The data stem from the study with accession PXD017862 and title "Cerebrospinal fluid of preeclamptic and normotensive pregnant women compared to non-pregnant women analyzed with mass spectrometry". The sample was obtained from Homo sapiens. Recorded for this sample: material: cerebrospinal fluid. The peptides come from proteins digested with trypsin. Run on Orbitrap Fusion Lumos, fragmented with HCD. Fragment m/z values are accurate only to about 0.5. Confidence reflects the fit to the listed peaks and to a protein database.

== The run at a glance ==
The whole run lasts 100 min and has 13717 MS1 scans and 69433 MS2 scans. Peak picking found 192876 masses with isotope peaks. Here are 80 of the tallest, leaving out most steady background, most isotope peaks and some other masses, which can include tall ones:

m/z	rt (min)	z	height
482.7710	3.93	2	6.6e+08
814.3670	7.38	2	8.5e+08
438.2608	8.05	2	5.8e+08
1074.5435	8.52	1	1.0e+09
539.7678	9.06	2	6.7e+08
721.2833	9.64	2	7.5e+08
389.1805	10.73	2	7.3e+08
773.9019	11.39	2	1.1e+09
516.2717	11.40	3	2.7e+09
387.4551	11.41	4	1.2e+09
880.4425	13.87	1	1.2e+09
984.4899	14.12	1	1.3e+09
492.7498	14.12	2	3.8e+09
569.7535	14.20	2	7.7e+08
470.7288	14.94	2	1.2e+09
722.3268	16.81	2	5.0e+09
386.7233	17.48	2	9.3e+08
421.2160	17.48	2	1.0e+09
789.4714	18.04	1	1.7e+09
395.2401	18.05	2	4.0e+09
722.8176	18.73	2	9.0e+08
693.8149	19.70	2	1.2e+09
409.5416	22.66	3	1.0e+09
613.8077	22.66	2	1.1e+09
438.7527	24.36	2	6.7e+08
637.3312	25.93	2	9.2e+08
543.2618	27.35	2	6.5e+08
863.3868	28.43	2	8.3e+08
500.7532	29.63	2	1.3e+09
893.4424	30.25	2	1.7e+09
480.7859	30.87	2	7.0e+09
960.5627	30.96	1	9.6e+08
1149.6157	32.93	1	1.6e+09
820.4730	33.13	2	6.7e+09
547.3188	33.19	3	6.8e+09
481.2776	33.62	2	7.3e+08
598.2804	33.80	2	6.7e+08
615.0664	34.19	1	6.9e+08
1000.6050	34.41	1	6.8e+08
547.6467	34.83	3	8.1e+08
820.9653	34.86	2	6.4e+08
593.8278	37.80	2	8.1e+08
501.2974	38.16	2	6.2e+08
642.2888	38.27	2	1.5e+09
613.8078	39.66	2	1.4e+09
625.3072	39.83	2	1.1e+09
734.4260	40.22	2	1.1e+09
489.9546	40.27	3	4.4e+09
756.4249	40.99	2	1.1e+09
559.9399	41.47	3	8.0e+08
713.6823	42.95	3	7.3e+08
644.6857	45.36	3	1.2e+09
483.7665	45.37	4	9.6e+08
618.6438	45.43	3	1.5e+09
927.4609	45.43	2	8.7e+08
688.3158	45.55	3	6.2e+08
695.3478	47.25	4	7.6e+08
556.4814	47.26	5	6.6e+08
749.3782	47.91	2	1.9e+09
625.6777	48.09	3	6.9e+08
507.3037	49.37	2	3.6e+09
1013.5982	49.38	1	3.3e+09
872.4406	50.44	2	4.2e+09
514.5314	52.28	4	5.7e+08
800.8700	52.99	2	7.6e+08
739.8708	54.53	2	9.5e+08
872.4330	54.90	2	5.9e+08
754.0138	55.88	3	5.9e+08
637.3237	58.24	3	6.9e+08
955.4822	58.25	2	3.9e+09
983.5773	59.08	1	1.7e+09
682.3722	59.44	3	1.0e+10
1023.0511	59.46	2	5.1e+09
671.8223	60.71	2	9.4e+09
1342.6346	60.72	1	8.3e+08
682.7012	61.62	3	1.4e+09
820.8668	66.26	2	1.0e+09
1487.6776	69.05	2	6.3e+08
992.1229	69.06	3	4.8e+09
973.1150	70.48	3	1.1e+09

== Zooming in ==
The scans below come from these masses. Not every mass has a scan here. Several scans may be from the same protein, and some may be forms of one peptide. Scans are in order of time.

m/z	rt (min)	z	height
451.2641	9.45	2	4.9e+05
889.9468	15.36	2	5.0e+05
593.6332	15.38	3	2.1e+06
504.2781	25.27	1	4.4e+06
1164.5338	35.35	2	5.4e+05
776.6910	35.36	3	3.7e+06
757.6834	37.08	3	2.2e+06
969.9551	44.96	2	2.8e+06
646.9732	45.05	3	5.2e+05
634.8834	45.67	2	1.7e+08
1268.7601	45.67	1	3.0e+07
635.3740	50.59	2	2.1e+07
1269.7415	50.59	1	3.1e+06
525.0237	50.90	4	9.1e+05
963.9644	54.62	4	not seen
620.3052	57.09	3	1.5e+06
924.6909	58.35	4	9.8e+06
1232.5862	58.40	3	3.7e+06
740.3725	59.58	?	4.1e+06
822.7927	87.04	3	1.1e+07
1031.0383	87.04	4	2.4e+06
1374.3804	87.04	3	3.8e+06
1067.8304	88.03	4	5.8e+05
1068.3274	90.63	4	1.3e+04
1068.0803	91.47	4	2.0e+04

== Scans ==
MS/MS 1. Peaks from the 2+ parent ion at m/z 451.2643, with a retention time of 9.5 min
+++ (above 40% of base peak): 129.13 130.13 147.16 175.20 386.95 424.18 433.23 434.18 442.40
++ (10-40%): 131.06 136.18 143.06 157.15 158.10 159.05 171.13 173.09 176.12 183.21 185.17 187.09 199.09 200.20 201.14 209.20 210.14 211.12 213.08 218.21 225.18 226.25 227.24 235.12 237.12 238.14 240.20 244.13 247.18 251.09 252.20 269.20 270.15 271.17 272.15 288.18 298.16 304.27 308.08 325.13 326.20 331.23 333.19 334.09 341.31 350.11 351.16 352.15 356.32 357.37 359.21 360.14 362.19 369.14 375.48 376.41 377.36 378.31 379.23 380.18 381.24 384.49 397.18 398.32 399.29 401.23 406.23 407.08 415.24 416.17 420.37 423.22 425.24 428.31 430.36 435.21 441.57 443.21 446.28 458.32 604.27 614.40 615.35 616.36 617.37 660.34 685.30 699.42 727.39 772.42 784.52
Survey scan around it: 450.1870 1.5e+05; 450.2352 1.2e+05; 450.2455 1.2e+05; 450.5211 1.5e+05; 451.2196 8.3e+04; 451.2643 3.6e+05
Best hit: ERGLSAIR
Confidence: 0.95
Other possibilities: none found
From: Apolipoprotein E (APOE, P02649)
Interpreted peaks:
- 175.20: y1
- 288.18: y2
- 359.21: y3
- 446.28: y4
- 616.36: y6
- 772.42: y7
- 386.95: y7++
- 614.40: b6
- 727.39: b7
- 269.20: b2-NH3
- 325.13: b3-H2O
- 442.40: precursor-H2O++
- 615.35: b6 iso1
- 617.37: y6 iso1

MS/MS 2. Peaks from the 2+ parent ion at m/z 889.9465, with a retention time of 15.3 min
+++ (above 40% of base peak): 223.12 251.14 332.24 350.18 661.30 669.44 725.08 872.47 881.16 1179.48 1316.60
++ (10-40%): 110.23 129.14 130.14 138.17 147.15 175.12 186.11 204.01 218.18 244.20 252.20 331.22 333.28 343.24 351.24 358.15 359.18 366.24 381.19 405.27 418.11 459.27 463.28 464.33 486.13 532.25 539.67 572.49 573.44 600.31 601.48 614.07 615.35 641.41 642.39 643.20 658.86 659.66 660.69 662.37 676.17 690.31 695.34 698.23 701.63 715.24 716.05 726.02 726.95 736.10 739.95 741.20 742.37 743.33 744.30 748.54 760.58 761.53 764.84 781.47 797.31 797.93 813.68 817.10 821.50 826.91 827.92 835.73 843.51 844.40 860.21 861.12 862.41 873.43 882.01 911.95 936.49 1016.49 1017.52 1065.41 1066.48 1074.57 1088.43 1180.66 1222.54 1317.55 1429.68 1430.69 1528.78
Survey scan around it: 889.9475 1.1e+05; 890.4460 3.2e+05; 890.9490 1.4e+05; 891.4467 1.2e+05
Best hit: HLVIHNESTC(+57.02)EQLAK
Confidence: 0.99
Other possibilities: none found
From: Angiotensinogen (AGT, P01019)
Interpreted peaks:
- 147.15: y1
- 218.18: y2
- 331.22: y3
- 459.27: y4
- 936.49: y8
- 1065.41: y9
- 1179.48: y10
- 1316.60: y11
- 658.86: y11++
- 1429.68: y12
- 1528.78: y13
- 764.84: y13++
- 821.50: y14++
- 251.14: b2
- 350.18: b3
- 463.28: b4
- 600.31: b5
- 843.51: b7
- 725.08: b12++
- 129.14: y1-H2O
- 332.24: b3-H2O
- 1430.69: b12-H2O
- 223.12: a2
- 881.16: precursor-H2O++
- 351.24: b3 iso1
- 464.33: b4 iso1
- 601.48: b5 iso1
- 1066.48: y9 iso1
- 1180.66: y10 iso1
- 1317.55: y11 iso1

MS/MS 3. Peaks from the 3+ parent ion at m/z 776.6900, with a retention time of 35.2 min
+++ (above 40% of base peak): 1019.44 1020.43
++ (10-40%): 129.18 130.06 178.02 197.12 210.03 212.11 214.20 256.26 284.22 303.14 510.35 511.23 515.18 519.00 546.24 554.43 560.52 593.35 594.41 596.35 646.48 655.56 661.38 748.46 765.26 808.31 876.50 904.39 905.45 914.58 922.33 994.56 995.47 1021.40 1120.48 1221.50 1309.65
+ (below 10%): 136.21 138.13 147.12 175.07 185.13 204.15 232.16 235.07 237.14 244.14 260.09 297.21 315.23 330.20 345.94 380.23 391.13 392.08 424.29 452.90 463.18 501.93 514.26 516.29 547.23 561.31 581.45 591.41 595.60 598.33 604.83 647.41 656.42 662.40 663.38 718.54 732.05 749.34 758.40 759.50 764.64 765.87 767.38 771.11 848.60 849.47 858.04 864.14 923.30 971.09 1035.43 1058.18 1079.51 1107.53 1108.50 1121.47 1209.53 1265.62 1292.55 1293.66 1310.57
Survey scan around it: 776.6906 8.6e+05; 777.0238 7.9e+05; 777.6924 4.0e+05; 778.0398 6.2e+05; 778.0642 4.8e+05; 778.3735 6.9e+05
Best hit: GRPGPQPWC(+57.02)ATTPNFDQDQR
Confidence: 0.99
Other possibilities: none found
From: Coagulation factor XII (F12, P00748)
Interpreted peaks:
- 175.07: y1
- 303.14: y2
- 546.24: y4
- 661.38: y5
- 808.31: y6
- 922.33: y7
- 1019.44: y8
- 510.35: y8++
- 1120.48: y9
- 1221.50: y10
- 1292.55: y11
- 1058.18: y18++
- 214.20: b2
- 593.35: b6
- 297.21: b6++
- 876.50: b8
- 519.00: b9++
- 1107.53: b10
- 554.43: b10++
- 604.83: b11++
- 1309.65: b12
- 655.56: b12++
- 904.39: y7-H2O
- 197.12: b2-NH3
- 646.48: b12-H2O++ or y11++
- 594.41: b6 iso1
- 662.40: y5 iso1
- 905.45: y7-H2O iso1
- 923.30: y7 iso1
- 1020.43: y8 iso1
- 1121.47: y9 iso1
- 1310.57: b12 iso1

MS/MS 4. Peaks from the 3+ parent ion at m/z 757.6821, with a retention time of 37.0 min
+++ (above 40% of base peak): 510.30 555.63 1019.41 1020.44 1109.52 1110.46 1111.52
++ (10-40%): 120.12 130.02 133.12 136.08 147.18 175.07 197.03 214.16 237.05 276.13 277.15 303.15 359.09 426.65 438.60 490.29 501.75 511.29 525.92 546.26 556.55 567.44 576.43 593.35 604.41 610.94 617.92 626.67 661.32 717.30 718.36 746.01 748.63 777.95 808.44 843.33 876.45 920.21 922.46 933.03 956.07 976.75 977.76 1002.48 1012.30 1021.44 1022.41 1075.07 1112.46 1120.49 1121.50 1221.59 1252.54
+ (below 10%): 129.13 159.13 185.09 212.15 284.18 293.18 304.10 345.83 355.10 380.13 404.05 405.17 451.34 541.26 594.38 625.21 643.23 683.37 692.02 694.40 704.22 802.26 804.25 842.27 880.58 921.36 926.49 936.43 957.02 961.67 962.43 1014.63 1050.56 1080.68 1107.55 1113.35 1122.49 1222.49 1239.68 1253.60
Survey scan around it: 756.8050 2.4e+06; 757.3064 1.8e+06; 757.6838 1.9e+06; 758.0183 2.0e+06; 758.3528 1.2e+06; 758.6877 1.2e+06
Against scan 3, this peptide measures about 57.02 Da lighter. Recurring here: that scan's y4, y5, y6, y7, y8, y8++, y9 and y10. Shifted by that mass, divided by the ion's charge: that scan's b9++ to 490.29, b10 to 1050.56, b10++ to 525.92, b12 to 1252.54.
Best hit: GRPGPQPWCATTPNFDQDQR
Confidence: 0.99
Other possibilities: none found
From: Coagulation factor XII (F12, P00748)
Interpreted peaks:
- 175.07: y1
- 303.15: y2
- 546.26: y4
- 661.32: y5
- 808.44: y6
- 922.46: y7
- 1019.41: y8
- 510.30: y8++
- 1120.49: y9
- 1221.59: y10
- 1107.55: y19++
- 214.16: b2
- 593.35: b6
- 345.83: b7++
- 876.45: b8
- 490.29: b9++
- 1050.56: b10
- 525.92: b10++
- 1252.54: b12
- 643.23: y5-H2O
- 1002.48: y8-NH3
- 293.18: b3-H2O
- 962.43: b9-NH3
- 617.92: b12-H2O++
- 120.12: immonium F
- 159.13: immonium W
- 594.38: b6 iso1
- 1020.44: y8 iso1
- 1222.49: y10 iso1
- 1253.60: b12 iso1

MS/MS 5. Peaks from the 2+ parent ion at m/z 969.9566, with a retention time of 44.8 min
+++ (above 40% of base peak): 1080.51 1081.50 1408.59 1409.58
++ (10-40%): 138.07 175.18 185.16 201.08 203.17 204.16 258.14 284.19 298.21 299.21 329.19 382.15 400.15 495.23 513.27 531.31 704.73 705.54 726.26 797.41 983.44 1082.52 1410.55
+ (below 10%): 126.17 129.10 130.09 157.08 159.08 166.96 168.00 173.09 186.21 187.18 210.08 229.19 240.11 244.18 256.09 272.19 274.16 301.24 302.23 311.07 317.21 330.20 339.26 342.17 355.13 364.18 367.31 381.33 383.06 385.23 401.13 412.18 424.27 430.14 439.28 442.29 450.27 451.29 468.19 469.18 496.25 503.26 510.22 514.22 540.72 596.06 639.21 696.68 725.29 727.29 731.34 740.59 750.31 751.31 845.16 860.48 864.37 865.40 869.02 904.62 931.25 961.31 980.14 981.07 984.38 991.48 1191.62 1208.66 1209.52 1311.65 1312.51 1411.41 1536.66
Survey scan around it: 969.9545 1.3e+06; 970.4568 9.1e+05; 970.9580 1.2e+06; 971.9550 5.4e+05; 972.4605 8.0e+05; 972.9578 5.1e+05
Best hit: TTLSGAPCQPWASEATYR
Confidence: 0.99
Other possibilities: none found
From: Coagulation factor XII (F12, P00748)
Interpreted peaks:
- 439.28: y3
- 510.22: y4
- 639.21: y5
- 726.26: y6
- 797.41: y7
- 983.44: y8
- 1080.51: y9
- 540.72: y9++
- 1208.66: y10
- 1311.65: y11
- 1408.59: y12
- 704.73: y12++
- 1536.66: y14
- 869.02: y16++
- 203.17: b2
- 531.31: b6
- 731.34: b8
- 157.08: y1-H2O
- 1191.62: y10-NH3
- 185.16: b2-H2O
- 298.21: b3-H2O
- 385.23: b4-H2O
- 442.29: b5-H2O
- 513.27: b6-H2O
- 503.26: a6
- 175.18: y1 or a2
- 159.08: immonium W
- 727.29: y6 iso1
- 984.38: y8 iso1
- 1081.50: y9 iso1
- 1209.52: y10 iso1
- 1312.51: y11 iso1
- 1409.58: y12 iso1

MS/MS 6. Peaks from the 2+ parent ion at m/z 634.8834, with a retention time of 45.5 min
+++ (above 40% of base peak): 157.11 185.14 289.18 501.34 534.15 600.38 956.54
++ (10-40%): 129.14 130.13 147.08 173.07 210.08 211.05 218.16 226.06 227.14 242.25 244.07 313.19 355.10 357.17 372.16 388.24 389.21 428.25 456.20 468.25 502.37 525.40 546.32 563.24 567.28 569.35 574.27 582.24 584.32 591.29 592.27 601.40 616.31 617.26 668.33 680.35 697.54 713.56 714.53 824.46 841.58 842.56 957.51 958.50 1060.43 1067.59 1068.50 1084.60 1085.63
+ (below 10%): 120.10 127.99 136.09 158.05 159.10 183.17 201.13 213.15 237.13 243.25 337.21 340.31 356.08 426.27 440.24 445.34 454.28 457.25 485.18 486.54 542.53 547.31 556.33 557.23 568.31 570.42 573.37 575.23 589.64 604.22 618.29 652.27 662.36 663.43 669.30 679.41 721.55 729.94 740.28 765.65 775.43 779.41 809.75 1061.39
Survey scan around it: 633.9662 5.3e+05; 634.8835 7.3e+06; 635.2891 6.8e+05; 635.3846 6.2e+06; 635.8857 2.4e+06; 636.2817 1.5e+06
Best hit: ALQDQLVLVAAK
Confidence: 0.99
Other possibilities: none found
From: Angiotensinogen (AGT, P01019)
Interpreted peaks:
- 147.08: y1
- 218.16: y2
- 289.18: y3
- 388.24: y4
- 501.34: y5
- 600.38: y6
- 713.56: y7
- 841.58: y8
- 956.54: y9
- 1084.60: y10
- 185.14: b2
- 313.19: b3
- 428.25: b4
- 556.33: b5
- 129.14: y1-H2O
- 201.13: y2-NH3
- 1067.59: y10-NH3
- 652.27: b6-NH3
- 157.11: a2
- 389.21: y4 iso1
- 502.37: y5 iso1
- 601.40: y6 iso1
- 714.53: y7 iso1
- 842.56: y8 iso1
- 957.51: y9 iso1
- 1068.50: y10-NH3 iso1
- 1085.63: y10 iso1

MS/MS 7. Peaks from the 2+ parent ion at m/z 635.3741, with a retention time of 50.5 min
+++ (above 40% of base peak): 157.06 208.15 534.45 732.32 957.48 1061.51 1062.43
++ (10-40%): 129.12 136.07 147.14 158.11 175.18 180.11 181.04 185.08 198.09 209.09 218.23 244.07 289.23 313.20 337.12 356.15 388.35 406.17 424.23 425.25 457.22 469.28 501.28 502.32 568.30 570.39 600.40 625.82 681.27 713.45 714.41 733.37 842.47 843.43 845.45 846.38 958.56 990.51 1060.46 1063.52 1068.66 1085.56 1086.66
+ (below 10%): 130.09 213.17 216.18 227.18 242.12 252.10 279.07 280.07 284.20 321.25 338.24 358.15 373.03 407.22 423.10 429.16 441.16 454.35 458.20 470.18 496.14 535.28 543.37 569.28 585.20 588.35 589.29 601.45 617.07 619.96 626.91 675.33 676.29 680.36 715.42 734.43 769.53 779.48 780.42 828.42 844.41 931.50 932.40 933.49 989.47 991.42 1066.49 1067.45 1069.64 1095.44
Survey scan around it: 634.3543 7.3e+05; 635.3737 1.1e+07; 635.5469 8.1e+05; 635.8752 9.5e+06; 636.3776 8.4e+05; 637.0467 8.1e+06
Compared with scan 6, the neutral mass is about 0.98 Da heavier. Recurring here: scan 6's b3, y1, y2, y3, y4, y5, y6 and y7.
Best hit: ALQDQ(+0.98)LVLVAAK
Confidence: 0.95
Other possibilities: none found
From: Angiotensinogen (AGT, P01019)
Interpreted peaks:
- 147.14: y1
- 218.23: y2
- 289.23: y3
- 388.35: y4
- 501.28: y5
- 600.40: y6
- 713.45: y7
- 842.47: y8
- 957.48: y9
- 1085.56: y10
- 543.37: y10++
- 185.08: b2
- 313.20: b3
- 129.12: y1-H2O
- 157.06: a2
- 502.32: y5 iso1
- 601.45: y6 iso1
- 958.56: y9 iso1
- 1086.66: y10 iso1

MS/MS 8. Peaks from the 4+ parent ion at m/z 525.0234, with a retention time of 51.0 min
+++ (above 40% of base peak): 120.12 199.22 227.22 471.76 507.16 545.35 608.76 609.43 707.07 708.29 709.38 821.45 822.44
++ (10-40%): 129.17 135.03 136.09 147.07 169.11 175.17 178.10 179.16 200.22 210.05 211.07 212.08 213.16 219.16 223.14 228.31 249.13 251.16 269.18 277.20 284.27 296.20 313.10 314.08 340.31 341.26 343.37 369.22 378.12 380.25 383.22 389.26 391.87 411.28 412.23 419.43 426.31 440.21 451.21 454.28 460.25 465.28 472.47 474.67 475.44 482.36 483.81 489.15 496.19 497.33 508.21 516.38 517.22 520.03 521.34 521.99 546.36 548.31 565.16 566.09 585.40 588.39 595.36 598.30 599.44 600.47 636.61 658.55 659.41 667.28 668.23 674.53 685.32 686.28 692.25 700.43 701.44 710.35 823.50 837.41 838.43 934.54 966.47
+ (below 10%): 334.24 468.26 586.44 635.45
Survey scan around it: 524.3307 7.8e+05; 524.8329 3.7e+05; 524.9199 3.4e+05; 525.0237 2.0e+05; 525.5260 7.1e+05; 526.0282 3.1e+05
Best hit: LHEAFSPVSYQ(+0.98)HDLALLR
Confidence: 0.95
Other possibilities: none found
From: Coagulation factor XII (F12, P00748)
Interpreted peaks:
- 175.17: y1
- 472.47: y4
- 585.40: y5
- 700.43: y6
- 837.41: y7
- 419.43: y7++
- 966.47: y8
- 608.76: y10++
- 658.55: y11++
- 707.07: y12++
- 471.76: y12+++
- 251.16: b2
- 380.25: b3
- 451.21: b4
- 598.30: b5
- 685.32: b6
- 343.37: b6++
- 391.87: b7++
- 667.28: b6-H2O
- 223.14: a2
- 120.12: immonium F
- 136.09: immonium Y
- 586.44: y5 iso1
- 668.23: b6-H2O iso1
- 686.28: b6 iso1
- 701.44: y6 iso1
- 838.43: y7 iso1

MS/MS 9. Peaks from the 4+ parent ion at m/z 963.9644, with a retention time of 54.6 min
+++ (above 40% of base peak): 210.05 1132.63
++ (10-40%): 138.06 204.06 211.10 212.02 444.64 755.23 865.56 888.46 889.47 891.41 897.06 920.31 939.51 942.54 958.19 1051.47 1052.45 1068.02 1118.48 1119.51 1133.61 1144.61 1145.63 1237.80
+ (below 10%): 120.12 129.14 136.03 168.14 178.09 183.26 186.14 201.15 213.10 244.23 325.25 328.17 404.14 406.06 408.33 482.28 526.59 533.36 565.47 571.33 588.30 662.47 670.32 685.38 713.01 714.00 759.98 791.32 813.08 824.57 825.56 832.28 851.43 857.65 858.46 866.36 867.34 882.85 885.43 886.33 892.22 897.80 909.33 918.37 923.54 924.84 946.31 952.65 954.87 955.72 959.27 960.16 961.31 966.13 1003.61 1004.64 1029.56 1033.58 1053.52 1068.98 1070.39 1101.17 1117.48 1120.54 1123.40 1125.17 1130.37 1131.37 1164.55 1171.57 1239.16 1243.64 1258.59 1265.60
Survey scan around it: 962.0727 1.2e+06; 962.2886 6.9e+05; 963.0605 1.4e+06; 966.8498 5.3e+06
Best hit: RYGHGVSEEDKGFGPIFEEQPINTIYPEESLEGK selected as M+1
Confidence: 0.60
Other possibilities: RYGHGVSEEDKGFGPIFEEQ(+0.98)PINTIYPEESLEGK (prob. 0.25); none of these (prob. 0.15)
Either deamidation, or the instrument picked a heavier isotope.
From: Contactin-1 (CNTN1, Q12860)
Interpreted peaks (top candidate):
- 204.06: y2
- 533.36: y5
- 662.47: y6
- 791.32: y7
- 888.46: y8
- 444.64: y8++
- 1051.47: y9
- 1164.55: y10
- 1265.60: y11
- 1118.48: y19++
- 571.33: b5
- 670.32: b6
- 1130.37: b10
- 1258.59: b11
- 865.56: b16++
- 1003.61: b18++
- 1068.02: b19++
- 755.23: b20+++
- 897.06: b24+++
- 186.14: y2-H2O
- 129.14: a1 or y1-H2O
- 120.12: immonium F
- 136.03: immonium Y
- 889.47: y8 iso1
- 1052.45: y9 iso1
- 1131.37: b10 iso1

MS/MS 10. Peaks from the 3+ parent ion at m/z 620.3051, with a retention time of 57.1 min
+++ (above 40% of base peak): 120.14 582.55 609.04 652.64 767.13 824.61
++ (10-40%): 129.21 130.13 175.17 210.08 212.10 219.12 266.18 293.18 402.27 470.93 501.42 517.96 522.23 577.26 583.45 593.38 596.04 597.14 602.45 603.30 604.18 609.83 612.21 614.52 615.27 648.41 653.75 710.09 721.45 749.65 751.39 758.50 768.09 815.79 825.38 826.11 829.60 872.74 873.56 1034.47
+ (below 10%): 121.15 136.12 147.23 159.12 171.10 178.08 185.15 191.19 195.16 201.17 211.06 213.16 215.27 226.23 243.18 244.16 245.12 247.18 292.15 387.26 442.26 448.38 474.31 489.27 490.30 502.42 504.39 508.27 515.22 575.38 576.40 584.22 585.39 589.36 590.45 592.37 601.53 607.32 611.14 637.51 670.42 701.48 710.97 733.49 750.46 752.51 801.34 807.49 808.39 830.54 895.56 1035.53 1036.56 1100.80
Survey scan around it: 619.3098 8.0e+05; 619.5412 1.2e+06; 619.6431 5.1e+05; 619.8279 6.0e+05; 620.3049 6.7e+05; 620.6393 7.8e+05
Best hit: NPDNDIRPWCFVLNR
Confidence: 0.99
Other possibilities: none found
From: Coagulation factor XII (F12, P00748)
Interpreted peaks:
- 175.17: y1
- 402.27: y3
- 501.42: y4
- 648.41: y5
- 751.39: y6
- 1034.47: y8
- 517.96: y8++
- 596.04: y9++
- 652.64: y10++
- 710.09: y11++
- 767.13: y12++
- 824.61: y13++
- 582.55: y14+++
- 212.10: b2
- 614.52: precursor-H2O+++
- 120.14: immonium F
- 159.12: immonium W
- 502.42: y4 iso1
- 752.51: y6 iso1
- 1035.53: y8 iso1

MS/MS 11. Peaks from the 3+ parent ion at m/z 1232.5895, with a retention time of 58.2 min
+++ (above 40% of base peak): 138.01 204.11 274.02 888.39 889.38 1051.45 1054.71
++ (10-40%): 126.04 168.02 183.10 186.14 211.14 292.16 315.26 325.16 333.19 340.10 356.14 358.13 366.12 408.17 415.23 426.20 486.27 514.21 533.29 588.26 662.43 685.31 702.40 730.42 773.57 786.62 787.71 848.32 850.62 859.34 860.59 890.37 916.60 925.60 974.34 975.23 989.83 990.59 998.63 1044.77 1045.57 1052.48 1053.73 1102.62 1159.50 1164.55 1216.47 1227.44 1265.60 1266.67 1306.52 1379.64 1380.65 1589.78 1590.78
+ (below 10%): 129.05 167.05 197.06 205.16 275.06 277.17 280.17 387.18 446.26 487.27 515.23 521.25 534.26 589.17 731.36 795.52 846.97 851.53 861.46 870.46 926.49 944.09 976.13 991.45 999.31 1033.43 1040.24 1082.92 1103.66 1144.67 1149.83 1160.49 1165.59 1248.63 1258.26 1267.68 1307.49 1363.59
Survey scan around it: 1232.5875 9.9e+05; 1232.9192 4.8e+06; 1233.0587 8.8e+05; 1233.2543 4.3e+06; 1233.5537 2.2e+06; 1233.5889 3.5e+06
Best hit: YGHGVSEEDKGFGPIFEEQPINTIYPEESLEGK
Confidence: 0.99
Other possibilities: none found
From: Contactin-1 (CNTN1, Q12860)
Interpreted peaks:
- 204.11: y2
- 333.19: y3
- 167.05: y3++
- 446.26: y4
- 533.29: y5
- 662.43: y6
- 888.39: y8
- 1051.45: y9
- 1164.55: y10
- 1265.60: y11
- 1379.64: y12
- 1589.78: y14
- 795.52: y14++
- 358.13: b3
- 415.23: b4
- 514.21: b5
- 859.34: b8
- 974.34: b9
- 1159.50: b11
- 1306.52: b12
- 1363.59: b13
- 925.60: b17++
- 1102.62: b20++
- 1266.67: b23++
- 129.05: y1-H2O
- 186.14: y2-H2O
- 1033.43: y9-H2O
- 1248.63: y11-NH3
- 340.10: b3-H2O
- 916.60: b17-H2O++
- 486.27: a5
- 989.83: b18++ or y26+++
- 534.26: y5 iso1
- 889.38: y8 iso1
- 1052.48: y9 iso1
- 1160.49: b11 iso1
- 1165.59: y10 iso1
- 1307.49: b12 iso1
- 1380.65: y12 iso1
- 1590.78: y14 iso1

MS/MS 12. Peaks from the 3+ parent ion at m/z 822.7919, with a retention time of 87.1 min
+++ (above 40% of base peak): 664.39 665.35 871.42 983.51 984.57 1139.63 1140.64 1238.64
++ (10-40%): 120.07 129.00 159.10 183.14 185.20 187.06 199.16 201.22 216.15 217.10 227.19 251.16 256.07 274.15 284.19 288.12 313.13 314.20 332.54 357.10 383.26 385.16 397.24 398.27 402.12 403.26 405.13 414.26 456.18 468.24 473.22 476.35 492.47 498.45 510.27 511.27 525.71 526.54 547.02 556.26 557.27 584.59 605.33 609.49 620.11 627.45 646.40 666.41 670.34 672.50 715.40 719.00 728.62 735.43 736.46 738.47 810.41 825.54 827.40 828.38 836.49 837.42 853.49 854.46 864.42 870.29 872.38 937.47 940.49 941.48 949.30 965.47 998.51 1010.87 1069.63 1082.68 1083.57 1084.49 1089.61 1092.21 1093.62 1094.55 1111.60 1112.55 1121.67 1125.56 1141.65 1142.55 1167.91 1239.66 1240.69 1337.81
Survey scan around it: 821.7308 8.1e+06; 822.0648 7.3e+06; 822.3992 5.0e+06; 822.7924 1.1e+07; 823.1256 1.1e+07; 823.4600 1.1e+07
Best hit: ADSQAQ(+0.98)LLLSTVVGVFTAPGLHLK
Confidence: 0.60
Other possibilities: ADSQ(+0.98)AQLLLSTVVGVFTAPGLHLK (prob. 0.35)
Positional isomers that this scan does not fully resolve.
From: Angiotensinogen (AGT, P01019)
Interpreted peaks (top candidate):
- 397.24: y3
- 199.16: y3++
- 510.27: y4
- 284.19: y5++
- 664.39: y6
- 735.43: y7
- 836.49: y8
- 983.51: y9
- 1082.68: y10
- 1139.63: y11
- 1238.64: y12
- 620.11: y12++
- 1337.81: y13
- 187.06: b2
- 274.15: b3
- 402.12: b4
- 473.22: b5
- 715.40: b7
- 646.40: y6-H2O
- 1121.67: y11-H2O
- 256.07: b3-H2O
- 385.16: b4-NH3
- 456.18: b5-NH3
- 810.41: b8-H2O
- 159.10: a2
- 120.07: immonium F
- 665.35: y6 iso1
- 736.46: y7 iso1
- 984.57: y9 iso1
- 1083.57: y10 iso1
- 1239.66: y12 iso1

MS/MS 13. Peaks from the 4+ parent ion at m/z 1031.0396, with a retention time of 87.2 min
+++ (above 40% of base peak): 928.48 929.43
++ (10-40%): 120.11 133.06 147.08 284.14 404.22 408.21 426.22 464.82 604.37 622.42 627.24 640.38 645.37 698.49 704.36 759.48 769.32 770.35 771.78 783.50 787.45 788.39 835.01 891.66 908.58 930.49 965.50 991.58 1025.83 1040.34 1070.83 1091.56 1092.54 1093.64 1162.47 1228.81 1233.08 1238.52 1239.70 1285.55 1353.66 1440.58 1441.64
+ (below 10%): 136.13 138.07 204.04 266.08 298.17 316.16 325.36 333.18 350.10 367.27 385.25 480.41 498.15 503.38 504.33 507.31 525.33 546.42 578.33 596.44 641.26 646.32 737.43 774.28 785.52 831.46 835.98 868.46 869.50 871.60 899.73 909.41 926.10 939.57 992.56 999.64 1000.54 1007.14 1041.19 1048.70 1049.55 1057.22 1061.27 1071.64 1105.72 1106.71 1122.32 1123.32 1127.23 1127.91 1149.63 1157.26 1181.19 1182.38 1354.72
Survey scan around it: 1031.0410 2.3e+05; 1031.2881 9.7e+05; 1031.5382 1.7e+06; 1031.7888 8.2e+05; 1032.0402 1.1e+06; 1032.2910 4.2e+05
Best hit: AAPSVTLFPPSSEELQANKATLVCLISDFYPGAVTVAWK
Confidence: 0.90
Other possibilities: none found
From: Immunoglobulin lambda constant 2 (IGLC2, P0DOY2) (or a close relative)
Interpreted peaks:
- 147.08: y1
- 333.18: y2
- 404.22: y3
- 503.38: y4
- 604.37: y5
- 831.46: y8
- 928.48: y9
- 464.82: y9++
- 1091.56: y10
- 546.42: y10++
- 1238.52: y11
- 1353.66: y12
- 1440.58: y13
- 991.58: y18++
- 426.22: b5
- 640.38: b7
- 787.45: b8
- 1070.83: b21++
- 1127.23: b22++
- 316.16: y2-NH3
- 408.21: b5-H2O
- 120.11: immonium F
- 136.13: immonium Y
- 641.26: b7 iso1
- 929.43: y9 iso1
- 1092.54: y10 iso1
- 1239.70: y11 iso1
- 1441.64: y13 iso1

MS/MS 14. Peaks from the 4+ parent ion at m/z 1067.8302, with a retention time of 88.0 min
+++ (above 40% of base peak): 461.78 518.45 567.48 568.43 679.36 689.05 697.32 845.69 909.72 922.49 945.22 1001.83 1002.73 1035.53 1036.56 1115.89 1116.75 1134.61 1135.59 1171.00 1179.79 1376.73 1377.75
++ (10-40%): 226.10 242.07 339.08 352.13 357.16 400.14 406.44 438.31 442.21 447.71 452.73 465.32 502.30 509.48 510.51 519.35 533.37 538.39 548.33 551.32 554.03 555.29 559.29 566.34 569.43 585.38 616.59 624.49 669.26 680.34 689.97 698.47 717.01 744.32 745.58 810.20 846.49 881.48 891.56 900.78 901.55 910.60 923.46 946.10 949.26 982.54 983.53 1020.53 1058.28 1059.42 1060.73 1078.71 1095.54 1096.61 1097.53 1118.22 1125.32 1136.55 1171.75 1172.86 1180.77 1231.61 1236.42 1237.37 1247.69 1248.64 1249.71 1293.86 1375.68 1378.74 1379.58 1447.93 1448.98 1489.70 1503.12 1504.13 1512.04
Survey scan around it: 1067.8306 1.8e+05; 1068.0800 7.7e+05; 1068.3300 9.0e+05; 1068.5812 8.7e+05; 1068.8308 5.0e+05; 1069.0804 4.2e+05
Best hit: TIHLTMPQLVLQGSYDLQDLLAQAELPAILHTELNLQK
Confidence: 0.99
Other possibilities: none found
From: Angiotensinogen (AGT, P01019)
Interpreted peaks:
- 502.30: y4
- 744.32: y6
- 982.54: y8
- 1095.54: y9
- 1376.73: y12
- 1489.70: y13
- 745.58: y13++
- 845.69: y15++
- 909.72: y16++
- 945.22: y17++
- 1058.28: y19++
- 1115.89: y20++
- 1179.79: y21++
- 1236.42: y22++
- 1293.86: y23++
- 352.13: b3
- 465.32: b4
- 566.34: b5
- 697.32: b6
- 922.49: b8
- 461.78: b8++
- 1035.53: b9
- 518.45: b9++
- 1134.61: b10
- 1247.69: b11
- 624.49: b11++
- 717.01: b13++
- 679.36: b6-H2O
- 548.33: b5-H2O or y9++
- 1375.68: b12 or y24++
- 698.47: b6 iso1
- 923.46: b8 iso1
- 983.53: y8 iso1
- 1135.59: b10 iso1
- 1377.75: y12 iso1

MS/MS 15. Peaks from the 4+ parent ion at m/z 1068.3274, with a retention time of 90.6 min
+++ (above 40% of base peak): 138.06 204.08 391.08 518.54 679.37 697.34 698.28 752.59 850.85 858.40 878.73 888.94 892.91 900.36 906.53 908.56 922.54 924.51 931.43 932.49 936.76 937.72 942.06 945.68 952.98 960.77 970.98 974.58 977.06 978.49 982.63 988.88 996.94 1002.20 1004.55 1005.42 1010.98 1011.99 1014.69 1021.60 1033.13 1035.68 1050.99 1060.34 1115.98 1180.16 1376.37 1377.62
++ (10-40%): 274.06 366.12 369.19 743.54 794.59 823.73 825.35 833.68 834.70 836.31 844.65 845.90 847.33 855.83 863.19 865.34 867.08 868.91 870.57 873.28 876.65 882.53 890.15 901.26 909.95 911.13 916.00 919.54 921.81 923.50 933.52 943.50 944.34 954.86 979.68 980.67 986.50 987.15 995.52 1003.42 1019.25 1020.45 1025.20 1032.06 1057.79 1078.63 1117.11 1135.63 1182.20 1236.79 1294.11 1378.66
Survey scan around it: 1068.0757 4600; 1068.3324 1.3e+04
Best hit: TIHLTMPQLVLQGSYDLQDLLAQ(+0.98)AELPAILHTELNLQK selected as M+1
Confidence: 0.50
Other possibilities: none of these (prob. 0.50)
From: Angiotensinogen (AGT, P01019), if the peptide is right
Interpreted peaks:
- 982.63: y8
- 1180.16: y21++
- 1236.79: y22++
- 1294.11: y23++
- 697.34: b6
- 922.54: b8
- 1035.68: b9

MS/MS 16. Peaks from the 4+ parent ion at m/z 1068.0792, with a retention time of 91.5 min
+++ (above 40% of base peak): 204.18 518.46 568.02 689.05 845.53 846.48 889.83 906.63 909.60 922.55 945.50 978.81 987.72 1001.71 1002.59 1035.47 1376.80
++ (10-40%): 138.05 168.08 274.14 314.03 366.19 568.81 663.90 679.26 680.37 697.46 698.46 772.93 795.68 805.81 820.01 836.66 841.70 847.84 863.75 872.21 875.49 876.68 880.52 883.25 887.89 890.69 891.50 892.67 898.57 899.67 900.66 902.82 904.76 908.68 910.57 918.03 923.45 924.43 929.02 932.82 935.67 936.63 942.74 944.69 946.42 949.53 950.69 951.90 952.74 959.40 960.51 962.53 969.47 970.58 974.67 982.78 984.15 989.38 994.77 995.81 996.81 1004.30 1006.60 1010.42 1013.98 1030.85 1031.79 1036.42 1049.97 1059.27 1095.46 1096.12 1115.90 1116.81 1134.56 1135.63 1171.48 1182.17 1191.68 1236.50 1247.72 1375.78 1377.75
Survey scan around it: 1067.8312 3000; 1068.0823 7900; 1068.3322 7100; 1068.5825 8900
Best hit: TIHLTMPQLVLQGSYDLQDLLAQAELPAILHTELNLQK selected as M+1
Confidence: 0.70
Other possibilities: TIHLTMPQLVLQGSYDLQ(+0.98)DLLAQAELPAILHTELNLQK (prob. 0.05); TIHLTMPQLVLQGSYDLQDLLAQ(+0.98)AELPAILHTELNLQK (prob. 0.05); none of these (prob. 0.20)
From: Angiotensinogen (AGT, P01019), if the peptide is right
Interpreted peaks (top candidate):
- 845.53: y7
- 1376.80: y12
- 909.60: y16++
- 1001.71: y18++
- 1115.90: y20++
- 1236.50: y22++
- 697.46: b6
- 922.55: b8
- 1035.47: b9
- 518.46: b9++
- 568.02: b10++
- 1247.72: b11
- 899.67: b16++
- 1134.56: b20++ or b10
- 1191.68: y10-NH3 or y32+++
- 923.45: b8 iso1
- 1036.42: b9 iso1
- 1377.75: y12 iso1

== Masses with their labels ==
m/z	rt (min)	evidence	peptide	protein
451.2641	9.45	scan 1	ERGLSAIR	APOE
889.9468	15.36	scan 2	HLVIHNESTC(+57.02)EQLAK	AGT
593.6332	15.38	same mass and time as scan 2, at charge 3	HLVIHNESTC(+57.02)EQLAK	AGT
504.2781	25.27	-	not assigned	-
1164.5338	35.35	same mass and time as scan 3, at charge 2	GRPGPQPWC(+57.02)ATTPNFDQDQR	F12
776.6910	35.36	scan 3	GRPGPQPWC(+57.02)ATTPNFDQDQR	F12
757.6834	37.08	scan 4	GRPGPQPWCATTPNFDQDQR	F12
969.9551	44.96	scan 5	TTLSGAPCQPWASEATYR	F12
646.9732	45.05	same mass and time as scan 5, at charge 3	TTLSGAPCQPWASEATYR	F12
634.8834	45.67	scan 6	ALQDQLVLVAAK	AGT
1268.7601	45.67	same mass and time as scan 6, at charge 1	ALQDQLVLVAAK	AGT
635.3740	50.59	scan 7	ALQDQ(+0.98)LVLVAAK	AGT
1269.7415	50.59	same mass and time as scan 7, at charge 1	ALQDQ(+0.98)LVLVAAK	AGT
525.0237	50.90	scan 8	LHEAFSPVSYQ(+0.98)HDLALLR	F12
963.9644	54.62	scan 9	RYGHGVSEEDKGFGPIFEEQPINTIYPEESLEGK selected as M+1 (uncertain)	CNTN1
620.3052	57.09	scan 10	NPDNDIRPWCFVLNR	F12
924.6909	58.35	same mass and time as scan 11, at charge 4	YGHGVSEEDKGFGPIFEEQPINTIYPEESLEGK	CNTN1
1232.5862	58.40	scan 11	YGHGVSEEDKGFGPIFEEQPINTIYPEESLEGK	CNTN1
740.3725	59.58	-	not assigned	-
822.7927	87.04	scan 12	ADSQAQ(+0.98)LLLSTVVGVFTAPGLHLK (site uncertain)	AGT
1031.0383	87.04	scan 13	AAPSVTLFPPSSEELQANKATLVCLISDFYPGAVTVAWK	IGLC2 (or a close relative)
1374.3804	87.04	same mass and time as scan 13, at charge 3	AAPSVTLFPPSSEELQANKATLVCLISDFYPGAVTVAWK	IGLC2 (or a close relative)
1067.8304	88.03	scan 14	TIHLTMPQLVLQGSYDLQDLLAQAELPAILHTELNLQK	AGT
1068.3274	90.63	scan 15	TIHLTMPQLVLQGSYDLQDLLAQ(+0.98)AELPAILHTELNLQK selected as M+1 (only a guess)	AGT, if the peptide is right
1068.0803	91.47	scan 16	TIHLTMPQLVLQGSYDLQDLLAQAELPAILHTELNLQK selected as M+1 (uncertain)	AGT, if the peptide is right

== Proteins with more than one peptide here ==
- Scans 2, 6, 7, 12 and 14: 4 peptides of Angiotensinogen (AGT, P01019). These scans cover residues 33-47, 74-85, 188-211 and 367-404 of its 476 residues. Scans 15 and 16 may belong here too.
- Scans 3, 4, 5, 8 and 10: 4 peptides of Coagulation factor XII (F12, P00748). These scans cover residues 65-84, 231-248, 268-282 and 449-466 of its 615 residues.
- Scans 9 and 11: 2 peptides of Contactin-1 (CNTN1, Q12860). These scans cover residues 27-60 of its 1018 residues.